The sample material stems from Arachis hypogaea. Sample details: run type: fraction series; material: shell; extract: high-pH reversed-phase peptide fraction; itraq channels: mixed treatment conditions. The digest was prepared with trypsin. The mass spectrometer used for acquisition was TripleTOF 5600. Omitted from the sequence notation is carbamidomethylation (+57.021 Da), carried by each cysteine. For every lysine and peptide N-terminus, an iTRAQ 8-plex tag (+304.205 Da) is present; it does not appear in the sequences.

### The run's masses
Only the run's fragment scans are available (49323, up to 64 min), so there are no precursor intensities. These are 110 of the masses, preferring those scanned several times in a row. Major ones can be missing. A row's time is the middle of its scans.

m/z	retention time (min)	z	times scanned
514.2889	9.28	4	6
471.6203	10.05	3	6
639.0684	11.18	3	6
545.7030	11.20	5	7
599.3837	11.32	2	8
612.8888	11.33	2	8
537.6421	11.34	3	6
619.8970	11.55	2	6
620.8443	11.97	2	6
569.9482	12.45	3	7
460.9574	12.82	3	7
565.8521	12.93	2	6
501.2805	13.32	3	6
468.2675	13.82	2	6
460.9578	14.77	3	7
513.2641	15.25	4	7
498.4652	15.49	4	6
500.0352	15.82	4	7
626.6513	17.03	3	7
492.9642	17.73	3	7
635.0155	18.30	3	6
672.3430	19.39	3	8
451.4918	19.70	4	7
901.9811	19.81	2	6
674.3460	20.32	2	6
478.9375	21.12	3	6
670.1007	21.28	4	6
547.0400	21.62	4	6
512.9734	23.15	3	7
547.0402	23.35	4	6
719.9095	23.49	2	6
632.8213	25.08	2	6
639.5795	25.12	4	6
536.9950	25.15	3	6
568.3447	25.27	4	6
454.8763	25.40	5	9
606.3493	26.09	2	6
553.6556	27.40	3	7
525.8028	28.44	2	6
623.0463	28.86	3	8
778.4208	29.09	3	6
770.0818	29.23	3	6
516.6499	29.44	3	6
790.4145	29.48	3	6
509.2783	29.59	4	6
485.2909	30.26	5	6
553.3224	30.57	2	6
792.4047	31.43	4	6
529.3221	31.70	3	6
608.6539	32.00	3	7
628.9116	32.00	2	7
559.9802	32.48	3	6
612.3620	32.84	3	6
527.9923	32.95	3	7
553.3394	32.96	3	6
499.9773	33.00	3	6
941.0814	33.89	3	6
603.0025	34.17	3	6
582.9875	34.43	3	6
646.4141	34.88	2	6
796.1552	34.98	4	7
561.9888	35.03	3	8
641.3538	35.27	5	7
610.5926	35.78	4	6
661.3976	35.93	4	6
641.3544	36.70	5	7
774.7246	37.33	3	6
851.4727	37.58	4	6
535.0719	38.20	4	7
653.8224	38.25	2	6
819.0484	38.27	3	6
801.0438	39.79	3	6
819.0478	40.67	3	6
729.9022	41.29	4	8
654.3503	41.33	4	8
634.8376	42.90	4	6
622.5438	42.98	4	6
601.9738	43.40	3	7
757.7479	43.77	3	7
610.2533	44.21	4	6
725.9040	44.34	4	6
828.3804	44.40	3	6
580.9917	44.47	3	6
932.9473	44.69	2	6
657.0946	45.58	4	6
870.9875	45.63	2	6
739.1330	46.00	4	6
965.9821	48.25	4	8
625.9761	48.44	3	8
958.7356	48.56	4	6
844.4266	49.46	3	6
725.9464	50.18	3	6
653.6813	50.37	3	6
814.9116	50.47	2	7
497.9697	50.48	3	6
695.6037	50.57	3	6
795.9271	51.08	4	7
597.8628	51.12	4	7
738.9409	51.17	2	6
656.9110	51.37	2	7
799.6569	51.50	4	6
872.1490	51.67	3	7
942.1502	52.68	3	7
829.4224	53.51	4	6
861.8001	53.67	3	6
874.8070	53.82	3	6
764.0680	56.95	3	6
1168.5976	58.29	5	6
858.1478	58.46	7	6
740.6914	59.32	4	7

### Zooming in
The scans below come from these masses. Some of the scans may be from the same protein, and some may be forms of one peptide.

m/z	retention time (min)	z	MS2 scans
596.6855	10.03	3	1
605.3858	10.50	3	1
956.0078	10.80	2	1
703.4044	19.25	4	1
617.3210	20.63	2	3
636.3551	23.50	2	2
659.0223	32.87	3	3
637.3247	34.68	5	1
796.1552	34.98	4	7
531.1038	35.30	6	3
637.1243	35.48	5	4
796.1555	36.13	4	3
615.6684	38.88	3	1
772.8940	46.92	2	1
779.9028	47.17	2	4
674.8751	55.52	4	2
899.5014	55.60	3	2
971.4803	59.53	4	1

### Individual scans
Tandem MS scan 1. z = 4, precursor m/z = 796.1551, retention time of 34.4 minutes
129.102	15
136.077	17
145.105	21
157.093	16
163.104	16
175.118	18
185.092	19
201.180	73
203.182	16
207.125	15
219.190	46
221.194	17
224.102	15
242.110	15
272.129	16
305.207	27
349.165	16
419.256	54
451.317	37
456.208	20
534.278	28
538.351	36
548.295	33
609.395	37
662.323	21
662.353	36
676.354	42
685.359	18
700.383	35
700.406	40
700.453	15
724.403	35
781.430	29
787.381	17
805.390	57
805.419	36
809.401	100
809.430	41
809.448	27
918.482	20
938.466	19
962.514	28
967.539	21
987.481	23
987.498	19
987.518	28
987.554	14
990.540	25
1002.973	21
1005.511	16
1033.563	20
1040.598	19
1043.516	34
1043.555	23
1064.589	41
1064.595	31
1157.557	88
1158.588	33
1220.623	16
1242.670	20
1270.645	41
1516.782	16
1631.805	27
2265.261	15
Ion assignments:
| m/z | ion |
|---|---|
| 451.317 | y1+ |
| 538.351 | y2+ |
| 609.395 | y3+ |
| 724.403 | y4+ |
| 967.539 | y7+ |
| 1064.589 | y8+ |
| 419.256 | b1+ |
| 534.278 | b2+ |
| 662.353 | b4+ |
| 809.401 | b5+ |
| 1043.516 | b7+ |
| 1157.557 | b8+ |
| 1270.645 | b9+ |
| 685.359 | b10++ |
| 1516.782 | b11+ |
| 1631.805 | b12+ |
| 1002.973 | b15++ |
| 676.354 | b10-H2O++ |
| 456.208 | PSGVD internal |
Peptide call: NN[+0.9840]AGFPHNIVFDEDEIPSGVDASK (good); N[+0.9840]NAGFPHNIVFDEDEIPSGVDASK (speculative)
These differ only in where the modification sits.
Source protein: Plastocyanin (Ahy_A08g037709, A0A445BRM4)

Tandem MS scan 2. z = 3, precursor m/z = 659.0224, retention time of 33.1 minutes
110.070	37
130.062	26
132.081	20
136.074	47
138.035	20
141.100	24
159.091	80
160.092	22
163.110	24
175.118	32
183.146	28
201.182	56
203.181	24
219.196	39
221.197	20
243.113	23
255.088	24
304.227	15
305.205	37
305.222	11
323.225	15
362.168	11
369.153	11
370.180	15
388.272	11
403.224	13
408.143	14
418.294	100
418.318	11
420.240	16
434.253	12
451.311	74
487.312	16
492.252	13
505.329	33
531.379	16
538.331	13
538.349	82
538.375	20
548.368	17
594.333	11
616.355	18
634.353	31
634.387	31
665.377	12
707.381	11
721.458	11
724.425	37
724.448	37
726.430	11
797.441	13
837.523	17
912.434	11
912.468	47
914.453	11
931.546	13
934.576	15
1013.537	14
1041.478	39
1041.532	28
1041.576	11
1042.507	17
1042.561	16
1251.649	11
Ion assignments:
| m/z | ion |
|---|---|
| 451.311 | y1+ |
| 538.349 | y2+ |
| 724.425 | y3+ |
| 837.523 | y4+ |
| 934.576 | y5+ |
| 418.294 | b1+ |
| 505.329 | b2+ |
| 797.441 | b4+ |
| 912.468 | b5+ |
| 1251.649 | b8+ |
| 487.312 | b2-H2O+ |
| 616.355 | b3-H2O+ |
| 408.143 | EYD internal |
| 136.074 | Imm-Y |
| 159.091 | Imm-W |
| 160.092 | Imm-W isotope |
Peptide call: ISEYDEPLWSK (firm)
Source protein: Protein NRT1/ PTR FAMILY 4.6 (Ahy_B03g062621, A0A444ZV86)

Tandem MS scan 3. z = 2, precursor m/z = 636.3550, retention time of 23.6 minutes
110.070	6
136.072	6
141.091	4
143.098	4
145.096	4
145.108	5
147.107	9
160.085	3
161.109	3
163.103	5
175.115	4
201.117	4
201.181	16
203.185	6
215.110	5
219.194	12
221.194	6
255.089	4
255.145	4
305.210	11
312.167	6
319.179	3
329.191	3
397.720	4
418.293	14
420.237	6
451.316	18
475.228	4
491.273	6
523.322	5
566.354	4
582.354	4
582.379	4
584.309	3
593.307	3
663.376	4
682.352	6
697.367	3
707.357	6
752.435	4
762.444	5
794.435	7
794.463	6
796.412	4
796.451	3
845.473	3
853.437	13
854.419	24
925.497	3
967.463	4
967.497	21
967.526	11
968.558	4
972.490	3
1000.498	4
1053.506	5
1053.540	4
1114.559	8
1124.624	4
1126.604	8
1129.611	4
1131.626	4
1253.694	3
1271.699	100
Ion assignments:
| m/z | ion |
|---|---|
| 329.191 | y3+ |
| 593.307 | y5+ |
| 707.357 | y6+ |
| 854.419 | y7+ |
| 418.293 | b1+ |
| 255.145 | y2-NH3+ |
| 312.167 | y3-NH3+ |
| 475.228 | y4-NH3+ |
| 762.444 | b4-H2O+ |
| 925.497 | b5-H2O+ |
Peptide call: IFNTYGPR (firm)
Source protein: UDP-glucuronate decarboxylase (Ahy_A08g039192, A0A445BVJ9)

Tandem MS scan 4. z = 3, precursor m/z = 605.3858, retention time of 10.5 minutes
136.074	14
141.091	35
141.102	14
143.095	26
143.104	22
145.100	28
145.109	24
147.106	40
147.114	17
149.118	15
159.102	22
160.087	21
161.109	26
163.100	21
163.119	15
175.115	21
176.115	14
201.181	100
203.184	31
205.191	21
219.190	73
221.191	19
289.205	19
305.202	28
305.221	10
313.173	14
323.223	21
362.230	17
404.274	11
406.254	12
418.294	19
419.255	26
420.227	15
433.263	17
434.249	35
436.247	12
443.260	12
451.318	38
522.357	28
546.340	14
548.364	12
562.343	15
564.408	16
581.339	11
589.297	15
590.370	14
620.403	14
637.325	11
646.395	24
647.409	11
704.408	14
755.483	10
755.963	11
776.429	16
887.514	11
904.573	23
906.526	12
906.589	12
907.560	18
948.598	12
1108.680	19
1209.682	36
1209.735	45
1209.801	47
Ion assignments:
| m/z | ion |
|---|---|
| 451.318 | y1+ |
| 522.357 | y2+ |
| 948.598 | y6+ |
| 434.249 | b1+ |
| 1108.680 | b4+ |
| 590.370 | b5++ |
| 546.340 | b4-NH3++ |
| 406.254 | a1+ |
Peptide call: EKIEAIAK (good)
Source protein: Formate--tetrahydrofolate ligase (Ahy_A09g041768, A0A445BDW2)

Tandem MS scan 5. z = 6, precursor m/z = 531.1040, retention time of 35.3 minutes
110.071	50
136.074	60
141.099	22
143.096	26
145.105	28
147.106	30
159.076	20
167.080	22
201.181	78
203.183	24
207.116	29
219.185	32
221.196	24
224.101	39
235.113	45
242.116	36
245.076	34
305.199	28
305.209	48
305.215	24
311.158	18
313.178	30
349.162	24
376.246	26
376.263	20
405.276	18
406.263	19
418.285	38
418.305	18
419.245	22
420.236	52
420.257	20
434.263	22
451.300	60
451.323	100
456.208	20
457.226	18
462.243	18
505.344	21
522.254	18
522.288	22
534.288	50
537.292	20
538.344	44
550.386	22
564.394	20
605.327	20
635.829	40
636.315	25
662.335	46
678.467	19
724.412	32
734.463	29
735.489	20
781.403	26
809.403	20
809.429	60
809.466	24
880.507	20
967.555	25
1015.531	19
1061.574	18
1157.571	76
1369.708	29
Same neutral mass as scan 1, at another charge. A modification may sit on another residue here, which would move the fragments between the two sites. The peaks in common include that scan's b2+, b5+, b8+, y1+, y2+, y4+ and y7+.
Ion assignments:
| m/z | ion |
|---|---|
| 451.323 | y1+ |
| 538.344 | y2+ |
| 305.199 | y3++ |
| 724.412 | y4+ |
| 880.507 | y6+ |
| 967.555 | y7+ |
| 420.236 | b1+ |
| 534.288 | b2+ |
| 605.327 | b3+ |
| 662.335 | b4+ |
| 809.403 | b5+ |
| 1157.571 | b8+ |
| 635.829 | b9++ |
| 1369.708 | b10+ |
| 242.116 | PSG internal |
| 349.162 | PHN internal |
| 456.208 | PSGVD internal |
| 462.243 | PHNI internal |
| 110.071 | Imm-H |
| 305.215 | tag ion |
Peptide call: N[+0.9840]NAGFPHNIVFDEDEIPSGVDASK (good); NN[+0.9840]AGFPHNIVFDEDEIPSGVDASK (speculative)
These differ only in where the modification sits.
Source protein: Plastocyanin (Ahy_A08g037709, A0A445BRM4)

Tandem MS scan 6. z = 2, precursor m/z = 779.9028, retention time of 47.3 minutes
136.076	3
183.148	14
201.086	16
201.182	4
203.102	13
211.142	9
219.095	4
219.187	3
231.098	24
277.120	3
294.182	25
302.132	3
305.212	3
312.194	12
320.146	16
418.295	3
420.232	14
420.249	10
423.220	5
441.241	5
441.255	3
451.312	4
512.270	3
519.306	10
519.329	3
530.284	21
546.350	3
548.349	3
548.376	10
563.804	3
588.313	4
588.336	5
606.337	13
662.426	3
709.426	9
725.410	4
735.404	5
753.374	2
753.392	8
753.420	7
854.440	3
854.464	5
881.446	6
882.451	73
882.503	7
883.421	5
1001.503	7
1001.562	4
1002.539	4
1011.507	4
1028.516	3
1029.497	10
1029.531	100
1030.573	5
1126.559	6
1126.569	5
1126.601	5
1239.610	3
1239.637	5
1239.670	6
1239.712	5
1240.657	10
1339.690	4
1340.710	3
Ion assignments:
| m/z | ion |
|---|---|
| 219.095 | y2+ |
| 320.146 | y3+ |
| 530.284 | y5+ |
| 420.232 | b1+ |
| 519.306 | b2+ |
| 606.337 | b3+ |
| 753.420 | b4+ |
| 882.451 | b5+ |
| 1029.531 | b6+ |
| 1126.569 | b7+ |
| 1239.670 | b8+ |
| 1340.710 | b9+ |
| 201.086 | y2-H2O+ |
| 302.132 | y3-H2O+ |
| 512.270 | y5-H2O+ |
| 588.336 | b3-H2O+ |
| 735.404 | b4-H2O+ |
| 1011.507 | b6-H2O+ |
| 725.410 | a4+ |
| 183.148 | PI-CO internal |
| 203.102 | TE-CO internal |
| 211.142 | PI internal |
| 231.098 | TE internal |
| 277.120 | FE internal |
| 294.182 | PIT-H2O internal |
| 312.194 | PIT internal |
| 305.212 | tag ion |
Peptide call: DVSFEFPITEA (firm)
Source protein: 40S ribosomal protein S7 (Ahy_A03g015705, A0A445E194)

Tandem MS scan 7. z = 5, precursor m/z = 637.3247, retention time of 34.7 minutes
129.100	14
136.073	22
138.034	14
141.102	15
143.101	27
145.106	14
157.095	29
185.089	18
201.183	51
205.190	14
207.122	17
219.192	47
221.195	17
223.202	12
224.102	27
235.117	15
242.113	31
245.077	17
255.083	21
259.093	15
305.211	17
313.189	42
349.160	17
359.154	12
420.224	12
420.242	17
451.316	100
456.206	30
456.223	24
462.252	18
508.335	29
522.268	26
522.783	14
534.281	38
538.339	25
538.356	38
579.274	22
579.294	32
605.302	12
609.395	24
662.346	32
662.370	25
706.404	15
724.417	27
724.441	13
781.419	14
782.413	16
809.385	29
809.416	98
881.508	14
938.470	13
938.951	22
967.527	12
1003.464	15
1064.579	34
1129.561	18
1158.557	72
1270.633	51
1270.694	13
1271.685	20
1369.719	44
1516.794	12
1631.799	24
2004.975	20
Ion assignments:
| m/z | ion |
|---|---|
| 451.316 | y1+ |
| 538.356 | y2+ |
| 609.395 | y3+ |
| 724.417 | y4+ |
| 967.527 | y7+ |
| 1064.579 | y8+ |
| 420.242 | b1+ |
| 534.281 | b2+ |
| 662.346 | b4+ |
| 809.416 | b5+ |
| 522.268 | b7++ |
| 579.294 | b8++ |
| 1270.633 | b9+ |
| 1369.719 | b10+ |
| 1516.794 | b11+ |
| 1631.799 | b12+ |
| 706.404 | y4-H2O+ |
| 1129.561 | y18-H2O++ |
| 781.419 | a5+ |
| 224.102 | PSG-H2O internal |
| 242.113 | PSG internal |
| 462.252 | PHNI internal |
| 305.211 | tag ion |
Peptide call: N[+0.9840]NAGFPHNIVFDEDEIPSGVDASK as its M+1 isotope (fair); N[+0.9840]NAGFPHN[+0.9840]IVFDEDEIPSGVDASK (speculative)
Either deamidation, or the instrument picked a heavier isotope.
Source protein: Plastocyanin (Ahy_A08g037709, A0A445BRM4)

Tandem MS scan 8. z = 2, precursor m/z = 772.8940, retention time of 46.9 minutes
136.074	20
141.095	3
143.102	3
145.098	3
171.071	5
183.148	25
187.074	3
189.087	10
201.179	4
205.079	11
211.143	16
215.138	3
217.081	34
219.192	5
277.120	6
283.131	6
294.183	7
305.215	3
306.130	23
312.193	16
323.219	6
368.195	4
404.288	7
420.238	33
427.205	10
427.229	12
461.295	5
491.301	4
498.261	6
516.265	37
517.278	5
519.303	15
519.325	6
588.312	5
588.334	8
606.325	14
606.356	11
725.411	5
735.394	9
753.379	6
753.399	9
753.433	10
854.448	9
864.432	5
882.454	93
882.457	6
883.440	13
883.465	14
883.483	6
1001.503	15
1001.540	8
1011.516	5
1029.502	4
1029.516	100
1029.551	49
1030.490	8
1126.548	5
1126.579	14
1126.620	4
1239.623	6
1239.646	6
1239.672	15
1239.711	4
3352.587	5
Ion assignments:
| m/z | ion |
|---|---|
| 205.079 | y2+ |
| 306.130 | y3+ |
| 516.265 | y5+ |
| 420.238 | b1+ |
| 519.303 | b2+ |
| 753.399 | b4+ |
| 882.454 | b5+ |
| 1029.516 | b6+ |
| 1126.579 | b7+ |
| 1239.646 | b8+ |
| 187.074 | y2-H2O+ |
| 498.261 | y5-H2O+ |
| 588.334 | b3-H2O+ |
| 735.394 | b4-H2O+ |
| 864.432 | b5-H2O+ |
| 1011.516 | b6-H2O+ |
| 725.411 | a4+ |
| 854.448 | a5+ |
| 183.148 | PI-CO internal |
| 189.087 | TD-CO internal |
| 211.143 | PI internal |
| 215.138 | IT internal |
| 217.081 | TD internal |
| 294.183 | PIT-H2O internal |
| 312.193 | PIT internal |
| 883.465 | b5+ isotope |
Peptide call: DVSFEFPITDA (firm)
Source protein: a variant or close relative of 40S ribosomal protein S7 (Ahy_A03g015705, A0A445E194)

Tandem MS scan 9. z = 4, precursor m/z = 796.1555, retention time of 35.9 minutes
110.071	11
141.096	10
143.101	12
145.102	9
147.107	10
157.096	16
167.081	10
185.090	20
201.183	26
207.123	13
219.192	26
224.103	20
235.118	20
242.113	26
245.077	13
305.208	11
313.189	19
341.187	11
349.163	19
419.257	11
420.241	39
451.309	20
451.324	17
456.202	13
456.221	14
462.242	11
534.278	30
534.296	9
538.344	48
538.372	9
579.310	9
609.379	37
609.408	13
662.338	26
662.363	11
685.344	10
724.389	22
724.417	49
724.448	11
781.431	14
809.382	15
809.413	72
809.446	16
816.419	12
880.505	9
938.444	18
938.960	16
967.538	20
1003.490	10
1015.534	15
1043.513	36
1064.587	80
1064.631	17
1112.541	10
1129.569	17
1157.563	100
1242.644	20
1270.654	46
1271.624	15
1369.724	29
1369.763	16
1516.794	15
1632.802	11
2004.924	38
Same precursor as scan 1. A modification may sit on another residue here, which would move the fragments between the two sites. The peaks in common include scan 1's b8+, b9+, b11+, y1+, y2+, y4+, y7+ and y8+.
Ion assignments:
| m/z | ion |
|---|---|
| 451.324 | y1+ |
| 538.344 | y2+ |
| 609.379 | y3+ |
| 724.417 | y4+ |
| 880.505 | y6+ |
| 967.538 | y7+ |
| 1064.587 | y8+ |
| 420.241 | b1+ |
| 534.278 | b2+ |
| 662.338 | b4+ |
| 809.413 | b5+ |
| 1043.513 | b7+ |
| 1157.563 | b8+ |
| 1270.654 | b9+ |
| 1369.724 | b10+ |
| 1516.794 | b11+ |
| 816.419 | b12++ |
| 938.444 | b14++ |
| 2004.924 | b15+ |
| 1129.569 | y18-H2O++ |
| 1015.534 | a7+ |
| 157.096 | GV internal |
| 207.123 | PH-CO internal |
| 224.103 | PSG-H2O internal |
| 235.118 | PH internal |
| 242.113 | PSG internal |
| 245.077 | DE internal |
| 349.163 | PHN internal |
| 110.071 | Imm-H |
Peptide call: N[+0.9840]NAGFPHNIVFDEDEIPSGVDASK (tentative); NN[+0.9840]AGFPHNIVFDEDEIPSGVDASK (speculative)
These differ only in where the modification sits.
Source protein: Plastocyanin (Ahy_A08g037709, A0A445BRM4)

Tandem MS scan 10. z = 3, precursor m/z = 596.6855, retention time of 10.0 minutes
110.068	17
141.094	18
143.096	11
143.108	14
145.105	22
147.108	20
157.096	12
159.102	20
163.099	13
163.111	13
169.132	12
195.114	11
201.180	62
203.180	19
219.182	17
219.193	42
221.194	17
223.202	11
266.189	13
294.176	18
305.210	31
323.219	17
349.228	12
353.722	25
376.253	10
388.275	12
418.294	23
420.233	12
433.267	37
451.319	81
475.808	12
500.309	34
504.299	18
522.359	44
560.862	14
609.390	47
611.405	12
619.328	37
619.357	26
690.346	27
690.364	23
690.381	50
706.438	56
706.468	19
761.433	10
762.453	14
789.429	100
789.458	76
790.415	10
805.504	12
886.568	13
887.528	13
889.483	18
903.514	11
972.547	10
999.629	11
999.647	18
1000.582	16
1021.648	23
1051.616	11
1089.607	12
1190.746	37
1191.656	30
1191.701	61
Ion assignments:
| m/z | ion |
|---|---|
| 451.319 | y1+ |
| 522.359 | y2+ |
| 609.390 | y3+ |
| 706.438 | y4+ |
| 353.722 | y4++ |
| 805.504 | y5+ |
| 999.629 | y7+ |
| 500.309 | y7++ |
| 433.267 | b1+ |
| 504.299 | b2+ |
| 619.328 | b3+ |
| 690.364 | b4+ |
| 789.429 | b5+ |
| 305.210 | tag ion |
Peptide call: QADAVPPVPSAK (firm)
Source protein: Elongation factor 1-gamma (Ahy_B02g058118, A0A445ADV8)

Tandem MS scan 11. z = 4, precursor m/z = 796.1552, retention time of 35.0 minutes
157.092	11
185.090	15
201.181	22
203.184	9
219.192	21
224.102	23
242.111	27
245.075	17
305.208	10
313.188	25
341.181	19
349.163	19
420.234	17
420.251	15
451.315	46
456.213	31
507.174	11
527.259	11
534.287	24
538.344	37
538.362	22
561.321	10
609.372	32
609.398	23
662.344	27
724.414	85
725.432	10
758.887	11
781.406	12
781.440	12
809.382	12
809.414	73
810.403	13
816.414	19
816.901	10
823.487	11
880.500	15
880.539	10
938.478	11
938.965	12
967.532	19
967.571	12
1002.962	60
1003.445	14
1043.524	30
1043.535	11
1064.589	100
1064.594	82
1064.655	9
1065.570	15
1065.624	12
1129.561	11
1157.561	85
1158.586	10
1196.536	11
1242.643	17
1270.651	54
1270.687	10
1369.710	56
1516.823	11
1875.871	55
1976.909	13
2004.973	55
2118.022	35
Same precursor as scan 1. A modification may sit on another residue here, which would move the fragments between the two sites. The peaks in common include that scan's b9+, b15++, y1+, y2+, y3+, y4+, y7+ and y8+.
Ion assignments:
| m/z | ion |
|---|---|
| 451.315 | y1+ |
| 538.344 | y2+ |
| 609.398 | y3+ |
| 724.414 | y4+ |
| 823.487 | y5+ |
| 880.500 | y6+ |
| 967.532 | y7+ |
| 1064.589 | y8+ |
| 420.234 | b1+ |
| 534.287 | b2+ |
| 662.344 | b4+ |
| 809.414 | b5+ |
| 1043.524 | b7+ |
| 1157.561 | b8+ |
| 1270.651 | b9+ |
| 1369.710 | b10+ |
| 758.887 | b11++ |
| 816.414 | b12++ |
| 1875.871 | b14+ |
| 1002.962 | b15++ |
| 2118.022 | b16+ |
| 1129.561 | y18-H2O++ |
| 245.075 | DE internal |
| 341.181 | PSGV internal |
| 349.163 | PHN internal |
| 507.174 | FDED internal |
Peptide call: N[+0.9840]NAGFPHNIVFDEDEIPSGVDASK (good); NN[+0.9840]AGFPHNIVFDEDEIPSGVDASK (speculative)
These differ only in where the modification sits.
Source protein: Plastocyanin (Ahy_A08g037709, A0A445BRM4)

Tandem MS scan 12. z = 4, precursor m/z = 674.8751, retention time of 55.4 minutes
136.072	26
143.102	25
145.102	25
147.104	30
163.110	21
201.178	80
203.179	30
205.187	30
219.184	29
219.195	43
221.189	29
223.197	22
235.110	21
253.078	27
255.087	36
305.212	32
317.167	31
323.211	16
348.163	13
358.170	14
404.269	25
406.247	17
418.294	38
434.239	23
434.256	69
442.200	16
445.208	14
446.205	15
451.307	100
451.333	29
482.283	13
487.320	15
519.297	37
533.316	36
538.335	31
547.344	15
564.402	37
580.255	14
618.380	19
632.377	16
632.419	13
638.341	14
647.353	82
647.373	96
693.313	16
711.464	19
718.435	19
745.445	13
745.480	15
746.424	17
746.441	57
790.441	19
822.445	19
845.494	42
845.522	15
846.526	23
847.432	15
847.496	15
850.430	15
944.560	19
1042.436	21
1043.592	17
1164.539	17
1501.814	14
Ion assignments:
| m/z | ion |
|---|---|
| 564.402 | y2+ |
| 711.464 | y3+ |
| 434.256 | b1+ |
| 533.316 | b2+ |
| 647.373 | b3+ |
| 746.441 | b4+ |
| 845.494 | b5+ |
| 944.560 | b6+ |
| 1043.592 | y6-NH3+ |
| 718.435 | a4+ |
| 445.208 | PPYS internal |
| 305.212 | tag ion |
Peptide call: EVNVVVPPYSFTSFDFLK (good)
Source protein: non-reducing end alpha-L-arabinofuranosidase (Ahy_A06g028806, A0A445CRN7)

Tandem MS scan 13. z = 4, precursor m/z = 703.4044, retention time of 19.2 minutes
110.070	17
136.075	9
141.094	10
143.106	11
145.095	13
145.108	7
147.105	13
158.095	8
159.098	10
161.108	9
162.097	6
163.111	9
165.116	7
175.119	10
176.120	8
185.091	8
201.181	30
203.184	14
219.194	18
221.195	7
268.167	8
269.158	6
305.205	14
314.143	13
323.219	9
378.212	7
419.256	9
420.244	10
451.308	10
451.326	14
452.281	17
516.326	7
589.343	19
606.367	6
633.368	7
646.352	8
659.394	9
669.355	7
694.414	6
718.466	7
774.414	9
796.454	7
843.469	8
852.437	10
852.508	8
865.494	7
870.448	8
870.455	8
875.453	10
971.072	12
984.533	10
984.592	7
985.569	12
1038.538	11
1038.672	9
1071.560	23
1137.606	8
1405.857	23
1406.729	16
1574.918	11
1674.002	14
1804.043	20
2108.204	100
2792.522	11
Ion assignments:
| m/z | ion |
|---|---|
| 175.119 | y1+ |
| 659.394 | y7+ |
| 774.414 | y8+ |
| 984.533 | y10+ |
| 1574.918 | y13+ |
| 1674.002 | y14+ |
| 971.072 | y17++ |
| 452.281 | b1+ |
| 589.343 | b2+ |
| 646.352 | b3+ |
| 870.455 | b5+ |
| 1038.538 | b7+ |
| 1137.606 | b8+ |
| 669.355 | b10++ |
| 158.095 | y1-NH3+ |
| 852.437 | b5-H2O+ |
| 268.167 | PAV internal |
| 110.070 | Imm-H |
Peptide call: FHGHSPAVVTGKPIDLGGSLGR (firm)
Source protein: Glutamate dehydrogenase (Ahy_B01g053515, A0A445ARZ8)

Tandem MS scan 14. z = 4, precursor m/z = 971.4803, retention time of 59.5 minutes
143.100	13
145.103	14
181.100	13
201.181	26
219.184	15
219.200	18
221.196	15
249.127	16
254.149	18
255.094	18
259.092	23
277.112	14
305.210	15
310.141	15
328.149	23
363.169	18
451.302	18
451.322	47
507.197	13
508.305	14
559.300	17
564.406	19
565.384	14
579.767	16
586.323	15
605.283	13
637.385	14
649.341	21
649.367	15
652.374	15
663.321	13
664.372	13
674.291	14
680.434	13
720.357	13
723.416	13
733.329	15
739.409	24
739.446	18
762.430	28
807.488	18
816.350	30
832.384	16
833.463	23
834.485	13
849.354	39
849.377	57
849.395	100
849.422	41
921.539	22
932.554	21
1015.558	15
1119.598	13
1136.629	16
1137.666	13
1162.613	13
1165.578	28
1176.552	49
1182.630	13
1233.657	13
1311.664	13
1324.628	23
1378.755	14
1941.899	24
Ion assignments:
| m/z | ion |
|---|---|
| 451.322 | y1+ |
| 564.406 | y2+ |
| 807.488 | y4+ |
| 921.539 | y5+ |
| 1136.629 | y7+ |
| 1378.755 | y9+ |
| 720.357 | b4+ |
| 849.395 | b5+ |
| 1176.552 | b8+ |
| 1119.598 | y7-NH3+ |
| 363.169 | AQY internal |
Peptide call: DNDAEPTEFEETVAQYVFDLENTNQDLK (good)
Source protein: 40S ribosomal protein S7 (Ahy_A03g015705, A0A445E194)

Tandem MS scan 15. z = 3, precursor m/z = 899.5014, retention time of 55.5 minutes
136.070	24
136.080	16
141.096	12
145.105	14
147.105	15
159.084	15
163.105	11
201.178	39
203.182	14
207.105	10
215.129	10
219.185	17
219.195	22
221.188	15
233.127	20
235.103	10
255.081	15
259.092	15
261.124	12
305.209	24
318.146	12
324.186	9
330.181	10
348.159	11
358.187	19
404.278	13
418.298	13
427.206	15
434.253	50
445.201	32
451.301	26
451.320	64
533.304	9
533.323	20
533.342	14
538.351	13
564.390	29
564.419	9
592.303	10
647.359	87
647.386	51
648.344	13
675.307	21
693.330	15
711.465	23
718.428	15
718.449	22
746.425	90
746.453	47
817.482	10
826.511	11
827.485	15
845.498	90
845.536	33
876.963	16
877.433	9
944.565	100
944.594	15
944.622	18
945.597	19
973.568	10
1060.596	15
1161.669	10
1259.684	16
The same neutral mass as scan 12, at another charge and at about the same time. Recurring here: scan 12's b1+, b2+, b3+, b4+, b5+, b6+ and y3+.
Ion assignments:
| m/z | ion |
|---|---|
| 451.320 | y1+ |
| 711.465 | y3+ |
| 826.511 | y4+ |
| 973.568 | y5+ |
| 1060.596 | y6+ |
| 1161.669 | y7+ |
| 876.963 | y12++ |
| 434.253 | b1+ |
| 533.323 | b2+ |
| 647.359 | b3+ |
| 746.425 | b4+ |
| 845.498 | b5+ |
| 944.565 | b6+ |
| 827.485 | b5-H2O+ |
| 233.127 | PY-CO internal |
| 261.124 | PY internal |
Peptide call: EVNVVVPPYSFTSFDFLK (firm)
Source protein: non-reducing end alpha-L-arabinofuranosidase (Ahy_A06g028806, A0A445CRN7)

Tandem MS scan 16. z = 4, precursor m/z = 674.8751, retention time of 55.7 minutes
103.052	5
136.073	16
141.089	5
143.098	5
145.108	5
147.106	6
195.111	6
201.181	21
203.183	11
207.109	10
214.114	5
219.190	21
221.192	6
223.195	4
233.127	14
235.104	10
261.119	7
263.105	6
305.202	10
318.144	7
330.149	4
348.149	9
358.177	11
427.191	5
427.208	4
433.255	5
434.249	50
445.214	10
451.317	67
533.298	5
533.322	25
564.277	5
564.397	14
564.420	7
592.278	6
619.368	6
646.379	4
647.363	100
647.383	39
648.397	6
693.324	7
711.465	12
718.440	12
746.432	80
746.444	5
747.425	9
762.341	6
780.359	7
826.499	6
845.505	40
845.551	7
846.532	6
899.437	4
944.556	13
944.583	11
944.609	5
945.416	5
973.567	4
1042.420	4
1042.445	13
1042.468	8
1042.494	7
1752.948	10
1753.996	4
Same precursor as scan 12 and at about the same time. The peaks in common include scan 12's b1+, b2+, b3+, b4+, b5+, y2+ and y3+.
Ion assignments:
| m/z | ion |
|---|---|
| 451.317 | y1+ |
| 564.397 | y2+ |
| 711.465 | y3+ |
| 826.499 | y4+ |
| 973.567 | y5+ |
| 1752.948 | y12+ |
| 434.249 | b1+ |
| 533.322 | b2+ |
| 647.363 | b3+ |
| 746.432 | b4+ |
| 845.505 | b5+ |
| 944.583 | b6+ |
| 619.368 | a3+ |
| 718.440 | a4+ |
| 195.111 | PP internal |
| 358.177 | PPY internal |
| 592.278 | PPYSF internal |
| 693.324 | PPYSFT internal |
Peptide call: EVNVVVPPYSFTSFDFLK (firm)
Source protein: non-reducing end alpha-L-arabinofuranosidase (Ahy_A06g028806, A0A445CRN7)

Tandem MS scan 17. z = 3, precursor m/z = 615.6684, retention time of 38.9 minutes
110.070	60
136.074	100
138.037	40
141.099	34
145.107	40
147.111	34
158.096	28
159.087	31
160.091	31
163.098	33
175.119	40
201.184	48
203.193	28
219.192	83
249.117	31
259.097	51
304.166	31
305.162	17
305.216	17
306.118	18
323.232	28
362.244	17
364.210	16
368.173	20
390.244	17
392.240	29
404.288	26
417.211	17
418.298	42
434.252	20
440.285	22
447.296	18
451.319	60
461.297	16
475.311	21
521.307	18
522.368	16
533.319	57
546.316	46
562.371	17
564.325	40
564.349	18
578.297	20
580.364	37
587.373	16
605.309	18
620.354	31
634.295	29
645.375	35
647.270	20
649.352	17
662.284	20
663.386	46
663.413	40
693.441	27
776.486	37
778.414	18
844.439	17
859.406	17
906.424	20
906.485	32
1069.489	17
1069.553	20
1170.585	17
Ion assignments:
| m/z | ion |
|---|---|
| 175.119 | y1+ |
| 578.297 | y5+ |
| 649.352 | y6+ |
| 906.424 | y8+ |
| 1069.489 | y9+ |
| 392.240 | b1+ |
| 564.325 | b3+ |
| 663.386 | b4+ |
| 776.486 | b5+ |
| 158.096 | y1-NH3+ |
| 305.162 | y2-NH3+ |
| 546.316 | b3-H2O+ |
| 645.375 | b4-H2O+ |
| 136.074 | Imm-Y |
Peptide call: SATVLYEQAANAFR (firm)
Source protein: Gamma-soluble NSF attachment protein (Ahy_A03g013493, A0A445DVJ3)

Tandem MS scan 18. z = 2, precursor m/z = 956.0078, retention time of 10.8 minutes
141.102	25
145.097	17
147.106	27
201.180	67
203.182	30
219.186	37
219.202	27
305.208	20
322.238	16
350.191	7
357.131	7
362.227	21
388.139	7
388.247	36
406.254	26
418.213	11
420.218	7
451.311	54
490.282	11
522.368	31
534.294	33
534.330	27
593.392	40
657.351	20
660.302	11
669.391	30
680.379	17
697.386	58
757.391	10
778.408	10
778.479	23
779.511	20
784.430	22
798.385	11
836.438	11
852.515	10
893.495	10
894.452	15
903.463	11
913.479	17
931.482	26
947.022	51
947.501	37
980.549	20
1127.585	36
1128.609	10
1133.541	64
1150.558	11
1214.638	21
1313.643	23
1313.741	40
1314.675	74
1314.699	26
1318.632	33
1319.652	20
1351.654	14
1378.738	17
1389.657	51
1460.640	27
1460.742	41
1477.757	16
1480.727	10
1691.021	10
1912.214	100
Ion assignments:
| m/z | ion |
|---|---|
| 451.311 | y1+ |
| 593.392 | y3+ |
| 778.479 | y5+ |
| 893.495 | y6+ |
| 980.549 | y7+ |
| 1127.585 | y8+ |
| 1214.638 | y9+ |
| 406.254 | b1+ |
| 697.386 | b3+ |
| 784.430 | b4+ |
| 931.482 | b5+ |
| 1133.541 | b7+ |
| 1318.632 | b9+ |
| 1389.657 | b10+ |
| 913.479 | b5-H2O+ |
| 669.391 | a3+ |
| 947.501 | p-NH3++ |
Peptide call: TQYSFSDNAAAK (firm)
Source protein: Formate--tetrahydrofolate ligase (Ahy_A09g041768, A0A445BDW2)

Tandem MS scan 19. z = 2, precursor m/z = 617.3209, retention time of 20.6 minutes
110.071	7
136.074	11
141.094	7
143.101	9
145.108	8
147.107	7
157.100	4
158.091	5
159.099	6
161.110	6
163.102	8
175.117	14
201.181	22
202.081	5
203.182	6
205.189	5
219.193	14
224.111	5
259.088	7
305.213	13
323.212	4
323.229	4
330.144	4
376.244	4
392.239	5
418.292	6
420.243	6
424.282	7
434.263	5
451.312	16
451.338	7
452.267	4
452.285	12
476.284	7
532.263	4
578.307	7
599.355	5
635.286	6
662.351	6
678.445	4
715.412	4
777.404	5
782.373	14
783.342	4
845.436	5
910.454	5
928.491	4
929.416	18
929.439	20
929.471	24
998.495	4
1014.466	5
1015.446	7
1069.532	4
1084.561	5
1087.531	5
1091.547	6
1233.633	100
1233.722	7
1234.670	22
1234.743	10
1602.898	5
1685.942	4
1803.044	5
Ion assignments:
| m/z | ion |
|---|---|
| 175.117 | y1+ |
| 635.286 | y5+ |
| 782.373 | y6+ |
| 452.285 | b1+ |
| 599.355 | b2+ |
| 928.491 | b5+ |
| 158.091 | y1-NH3+ |
| 424.282 | a1+ |
| 305.213 | tag ion |
Peptide call: FFQSNMR (good)
Source protein: UDP-glucuronate decarboxylase (Ahy_A08g039192, A0A445BVJ9)

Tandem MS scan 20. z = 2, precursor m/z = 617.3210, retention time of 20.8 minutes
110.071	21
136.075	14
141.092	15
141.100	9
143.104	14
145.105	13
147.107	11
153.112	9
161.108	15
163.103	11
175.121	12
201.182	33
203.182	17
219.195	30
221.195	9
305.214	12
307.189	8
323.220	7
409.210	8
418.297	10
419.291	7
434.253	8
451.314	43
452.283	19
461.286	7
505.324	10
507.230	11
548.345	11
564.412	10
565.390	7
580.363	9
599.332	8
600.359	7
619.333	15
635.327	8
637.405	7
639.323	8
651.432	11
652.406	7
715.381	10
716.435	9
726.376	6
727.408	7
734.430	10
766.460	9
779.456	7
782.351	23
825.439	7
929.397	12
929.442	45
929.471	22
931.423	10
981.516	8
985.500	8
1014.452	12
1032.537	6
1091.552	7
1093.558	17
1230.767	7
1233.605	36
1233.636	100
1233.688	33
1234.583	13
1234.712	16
Ion assignments:
| m/z | ion |
|---|---|
| 175.121 | y1+ |
| 507.230 | y4+ |
| 782.351 | y6+ |
| 452.283 | b1+ |
| 727.408 | b3+ |
| 1233.636 | p+ |
| 305.214 | tag ion |
Peptide call: FFQSNMR (fair)
Source protein: UDP-glucuronate decarboxylase (Ahy_A08g039192, A0A445BVJ9), if the peptide is right

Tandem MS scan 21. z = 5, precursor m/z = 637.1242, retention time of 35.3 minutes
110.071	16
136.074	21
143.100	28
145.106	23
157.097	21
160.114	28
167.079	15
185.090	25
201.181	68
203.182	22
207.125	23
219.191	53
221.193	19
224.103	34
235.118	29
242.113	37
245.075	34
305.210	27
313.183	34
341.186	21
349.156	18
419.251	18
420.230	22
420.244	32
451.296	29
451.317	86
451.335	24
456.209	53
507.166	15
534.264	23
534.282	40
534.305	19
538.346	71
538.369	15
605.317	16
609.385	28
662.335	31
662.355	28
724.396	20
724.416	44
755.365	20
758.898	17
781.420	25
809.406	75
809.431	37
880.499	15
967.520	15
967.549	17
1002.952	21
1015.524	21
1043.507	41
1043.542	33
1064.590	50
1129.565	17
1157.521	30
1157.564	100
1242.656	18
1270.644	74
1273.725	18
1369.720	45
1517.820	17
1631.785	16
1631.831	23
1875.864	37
Same neutral mass as scan 5, in a different charge state and at about the same time. A modification may sit on another residue here, which would move the fragments between the two sites. Shared peaks include scan 5's b5+, b8+, b10+, y1+, y2+, y4+, y6+ and y7+.
Ion assignments:
| m/z | ion |
|---|---|
| 451.317 | y1+ |
| 538.346 | y2+ |
| 609.385 | y3+ |
| 724.416 | y4+ |
| 880.499 | y6+ |
| 967.549 | y7+ |
| 1064.590 | y8+ |
| 419.251 | b1+ |
| 534.282 | b2+ |
| 605.317 | b3+ |
| 662.335 | b4+ |
| 809.406 | b5+ |
| 1043.507 | b7+ |
| 1157.564 | b8+ |
| 1270.644 | b9+ |
| 1369.720 | b10+ |
| 758.898 | b11++ |
| 1631.831 | b12+ |
| 1875.864 | b14+ |
| 1002.952 | b15++ |
| 1129.565 | y18-H2O++ |
| 1015.524 | a7+ |
| 1242.656 | a9+ |
| 157.097 | GV internal |
| 167.079 | PS-H2O internal |
| 185.090 | PS internal |
| 207.125 | PH-CO internal |
| 224.103 | PSG-H2O internal |
| 235.118 | PH internal |
| 242.113 | PSG internal |
| 245.075 | DE internal |
| 456.209 | PSGVD internal |
| 110.071 | Imm-H |
| 305.210 | tag ion |
Peptide call: NN[+0.9840]AGFPHNIVFDEDEIPSGVDASK (tentative); N[+0.9840]NAGFPHNIVFDEDEIPSGVDASK (tentative)
These differ only in where the modification sits.
Source protein: Plastocyanin (Ahy_A08g037709, A0A445BRM4)

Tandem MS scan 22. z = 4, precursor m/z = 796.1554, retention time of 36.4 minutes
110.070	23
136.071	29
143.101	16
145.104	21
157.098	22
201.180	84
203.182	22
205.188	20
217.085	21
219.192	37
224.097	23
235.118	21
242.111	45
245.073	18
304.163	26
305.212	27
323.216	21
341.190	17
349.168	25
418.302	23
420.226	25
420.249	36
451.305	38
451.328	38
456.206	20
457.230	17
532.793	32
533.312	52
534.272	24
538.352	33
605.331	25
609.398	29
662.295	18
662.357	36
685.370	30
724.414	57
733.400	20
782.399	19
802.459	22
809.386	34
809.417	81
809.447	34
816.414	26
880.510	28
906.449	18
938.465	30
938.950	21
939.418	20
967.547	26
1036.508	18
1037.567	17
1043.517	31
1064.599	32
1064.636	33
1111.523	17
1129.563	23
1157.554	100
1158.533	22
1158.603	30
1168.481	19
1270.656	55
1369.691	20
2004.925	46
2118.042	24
The same precursor as scan 11. Recurring here: that scan's b12++, b16+, y2+, y3+, y4+, y6+, y7+ and y8+.
Ion assignments:
| m/z | ion |
|---|---|
| 451.328 | y1+ |
| 538.352 | y2+ |
| 609.398 | y3+ |
| 724.414 | y4+ |
| 880.510 | y6+ |
| 967.547 | y7+ |
| 1064.599 | y8+ |
| 532.793 | y8++ |
| 420.249 | b1+ |
| 605.331 | b3+ |
| 662.357 | b4+ |
| 809.417 | b5+ |
| 906.449 | b6+ |
| 1043.517 | b7+ |
| 1157.554 | b8+ |
| 1270.656 | b9+ |
| 1369.691 | b10+ |
| 685.370 | b10++ |
| 816.414 | b12++ |
| 938.465 | b14++ |
| 2004.925 | b15+ |
| 2118.042 | b16+ |
| 1129.563 | y18-H2O++ |
| 110.070 | Imm-H |
| 305.212 | tag ion |
Peptide call: N[+0.9840]NAGFPHNIVFDEDEIPSGVDASK (good); NN[+0.9840]AGFPHNIVFDEDEIPSGVDASK (speculative)
These differ only in where the modification sits.
Source protein: Plastocyanin (Ahy_A08g037709, A0A445BRM4)

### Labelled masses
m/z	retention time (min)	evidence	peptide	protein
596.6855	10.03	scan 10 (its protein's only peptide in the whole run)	QADAVPPVPSAK	Elongation factor 1-gamma (A0A445ADV8) (rests on one peptide)
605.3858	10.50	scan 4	EKIEAIAK	Formate--tetrahydrofolate ligase (A0A445BDW2)
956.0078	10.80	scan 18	TQYSFSDNAAAK	Formate--tetrahydrofolate ligase (A0A445BDW2)
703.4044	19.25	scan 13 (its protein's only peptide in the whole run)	FHGHSPAVVTGKPIDLGGSLGR	Glutamate dehydrogenase (A0A445ARZ8) (rests on one peptide)
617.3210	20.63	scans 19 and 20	FFQSNMR	UDP-glucuronate decarboxylase (A0A445BVJ9)
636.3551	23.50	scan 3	IFNTYGPR	UDP-glucuronate decarboxylase (A0A445BVJ9)
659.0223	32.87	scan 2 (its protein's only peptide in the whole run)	ISEYDEPLWSK	Protein NRT1/ PTR FAMILY 4.6 (A0A444ZV86) (rests on one peptide)
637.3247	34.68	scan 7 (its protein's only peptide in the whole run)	N[+0.9840]NAGFPHNIVFDEDEIPSGVDASK as its M+1 isotope (uncertain)	Plastocyanin (A0A445BRM4) (rests on one peptide)
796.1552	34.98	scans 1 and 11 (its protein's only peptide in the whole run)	NN[+0.9840]AGFPHNIVFDEDEIPSGVDASK (site uncertain)	Plastocyanin (A0A445BRM4) (rests on one peptide)
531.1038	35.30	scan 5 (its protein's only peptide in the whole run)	N[+0.9840]NAGFPHNIVFDEDEIPSGVDASK (site uncertain)	Plastocyanin (A0A445BRM4) (rests on one peptide)
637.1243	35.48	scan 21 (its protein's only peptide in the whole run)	NN[+0.9840]AGFPHNIVFDEDEIPSGVDASK (site uncertain)	Plastocyanin (A0A445BRM4) (rests on one peptide)
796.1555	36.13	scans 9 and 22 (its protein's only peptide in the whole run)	N[+0.9840]NAGFPHNIVFDEDEIPSGVDASK (site uncertain)	Plastocyanin (A0A445BRM4) (rests on one peptide)
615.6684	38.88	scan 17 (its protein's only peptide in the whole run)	SATVLYEQAANAFR	Gamma-soluble NSF attachment protein (A0A445DVJ3) (rests on one peptide)
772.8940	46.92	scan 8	DVSFEFPITDA	a variant or close relative of 40S ribosomal protein S7 (A0A445E194)
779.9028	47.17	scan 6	DVSFEFPITEA	40S ribosomal protein S7 (A0A445E194)
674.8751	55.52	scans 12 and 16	EVNVVVPPYSFTSFDFLK	non-reducing end alpha-L-arabinofuranosidase (A0A445CRN7)
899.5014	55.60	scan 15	EVNVVVPPYSFTSFDFLK	non-reducing end alpha-L-arabinofuranosidase (A0A445CRN7)
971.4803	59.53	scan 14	DNDAEPTEFEETVAQYVFDLENTNQDLK	40S ribosomal protein S7 (A0A445E194)

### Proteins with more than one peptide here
- Scans 3 and 19: 2 peptides of UDP-glucuronate decarboxylase (Ahy_A08g039192, A0A445BVJ9). These scans cover residues 857-863 and 1032-1039 of its 1175 residues. Scan 20 may belong here too.
- Scans 4 and 18: 2 peptides of Formate--tetrahydrofolate ligase (Ahy_A09g041768, A0A445BDW2). These scans cover residues 526-533 and 568-579 of its 636 residues.
- Scans 6, 8 and 14: 3 peptides of 40S ribosomal protein S7 (Ahy_A03g015705, A0A445E194) or of its close relatives.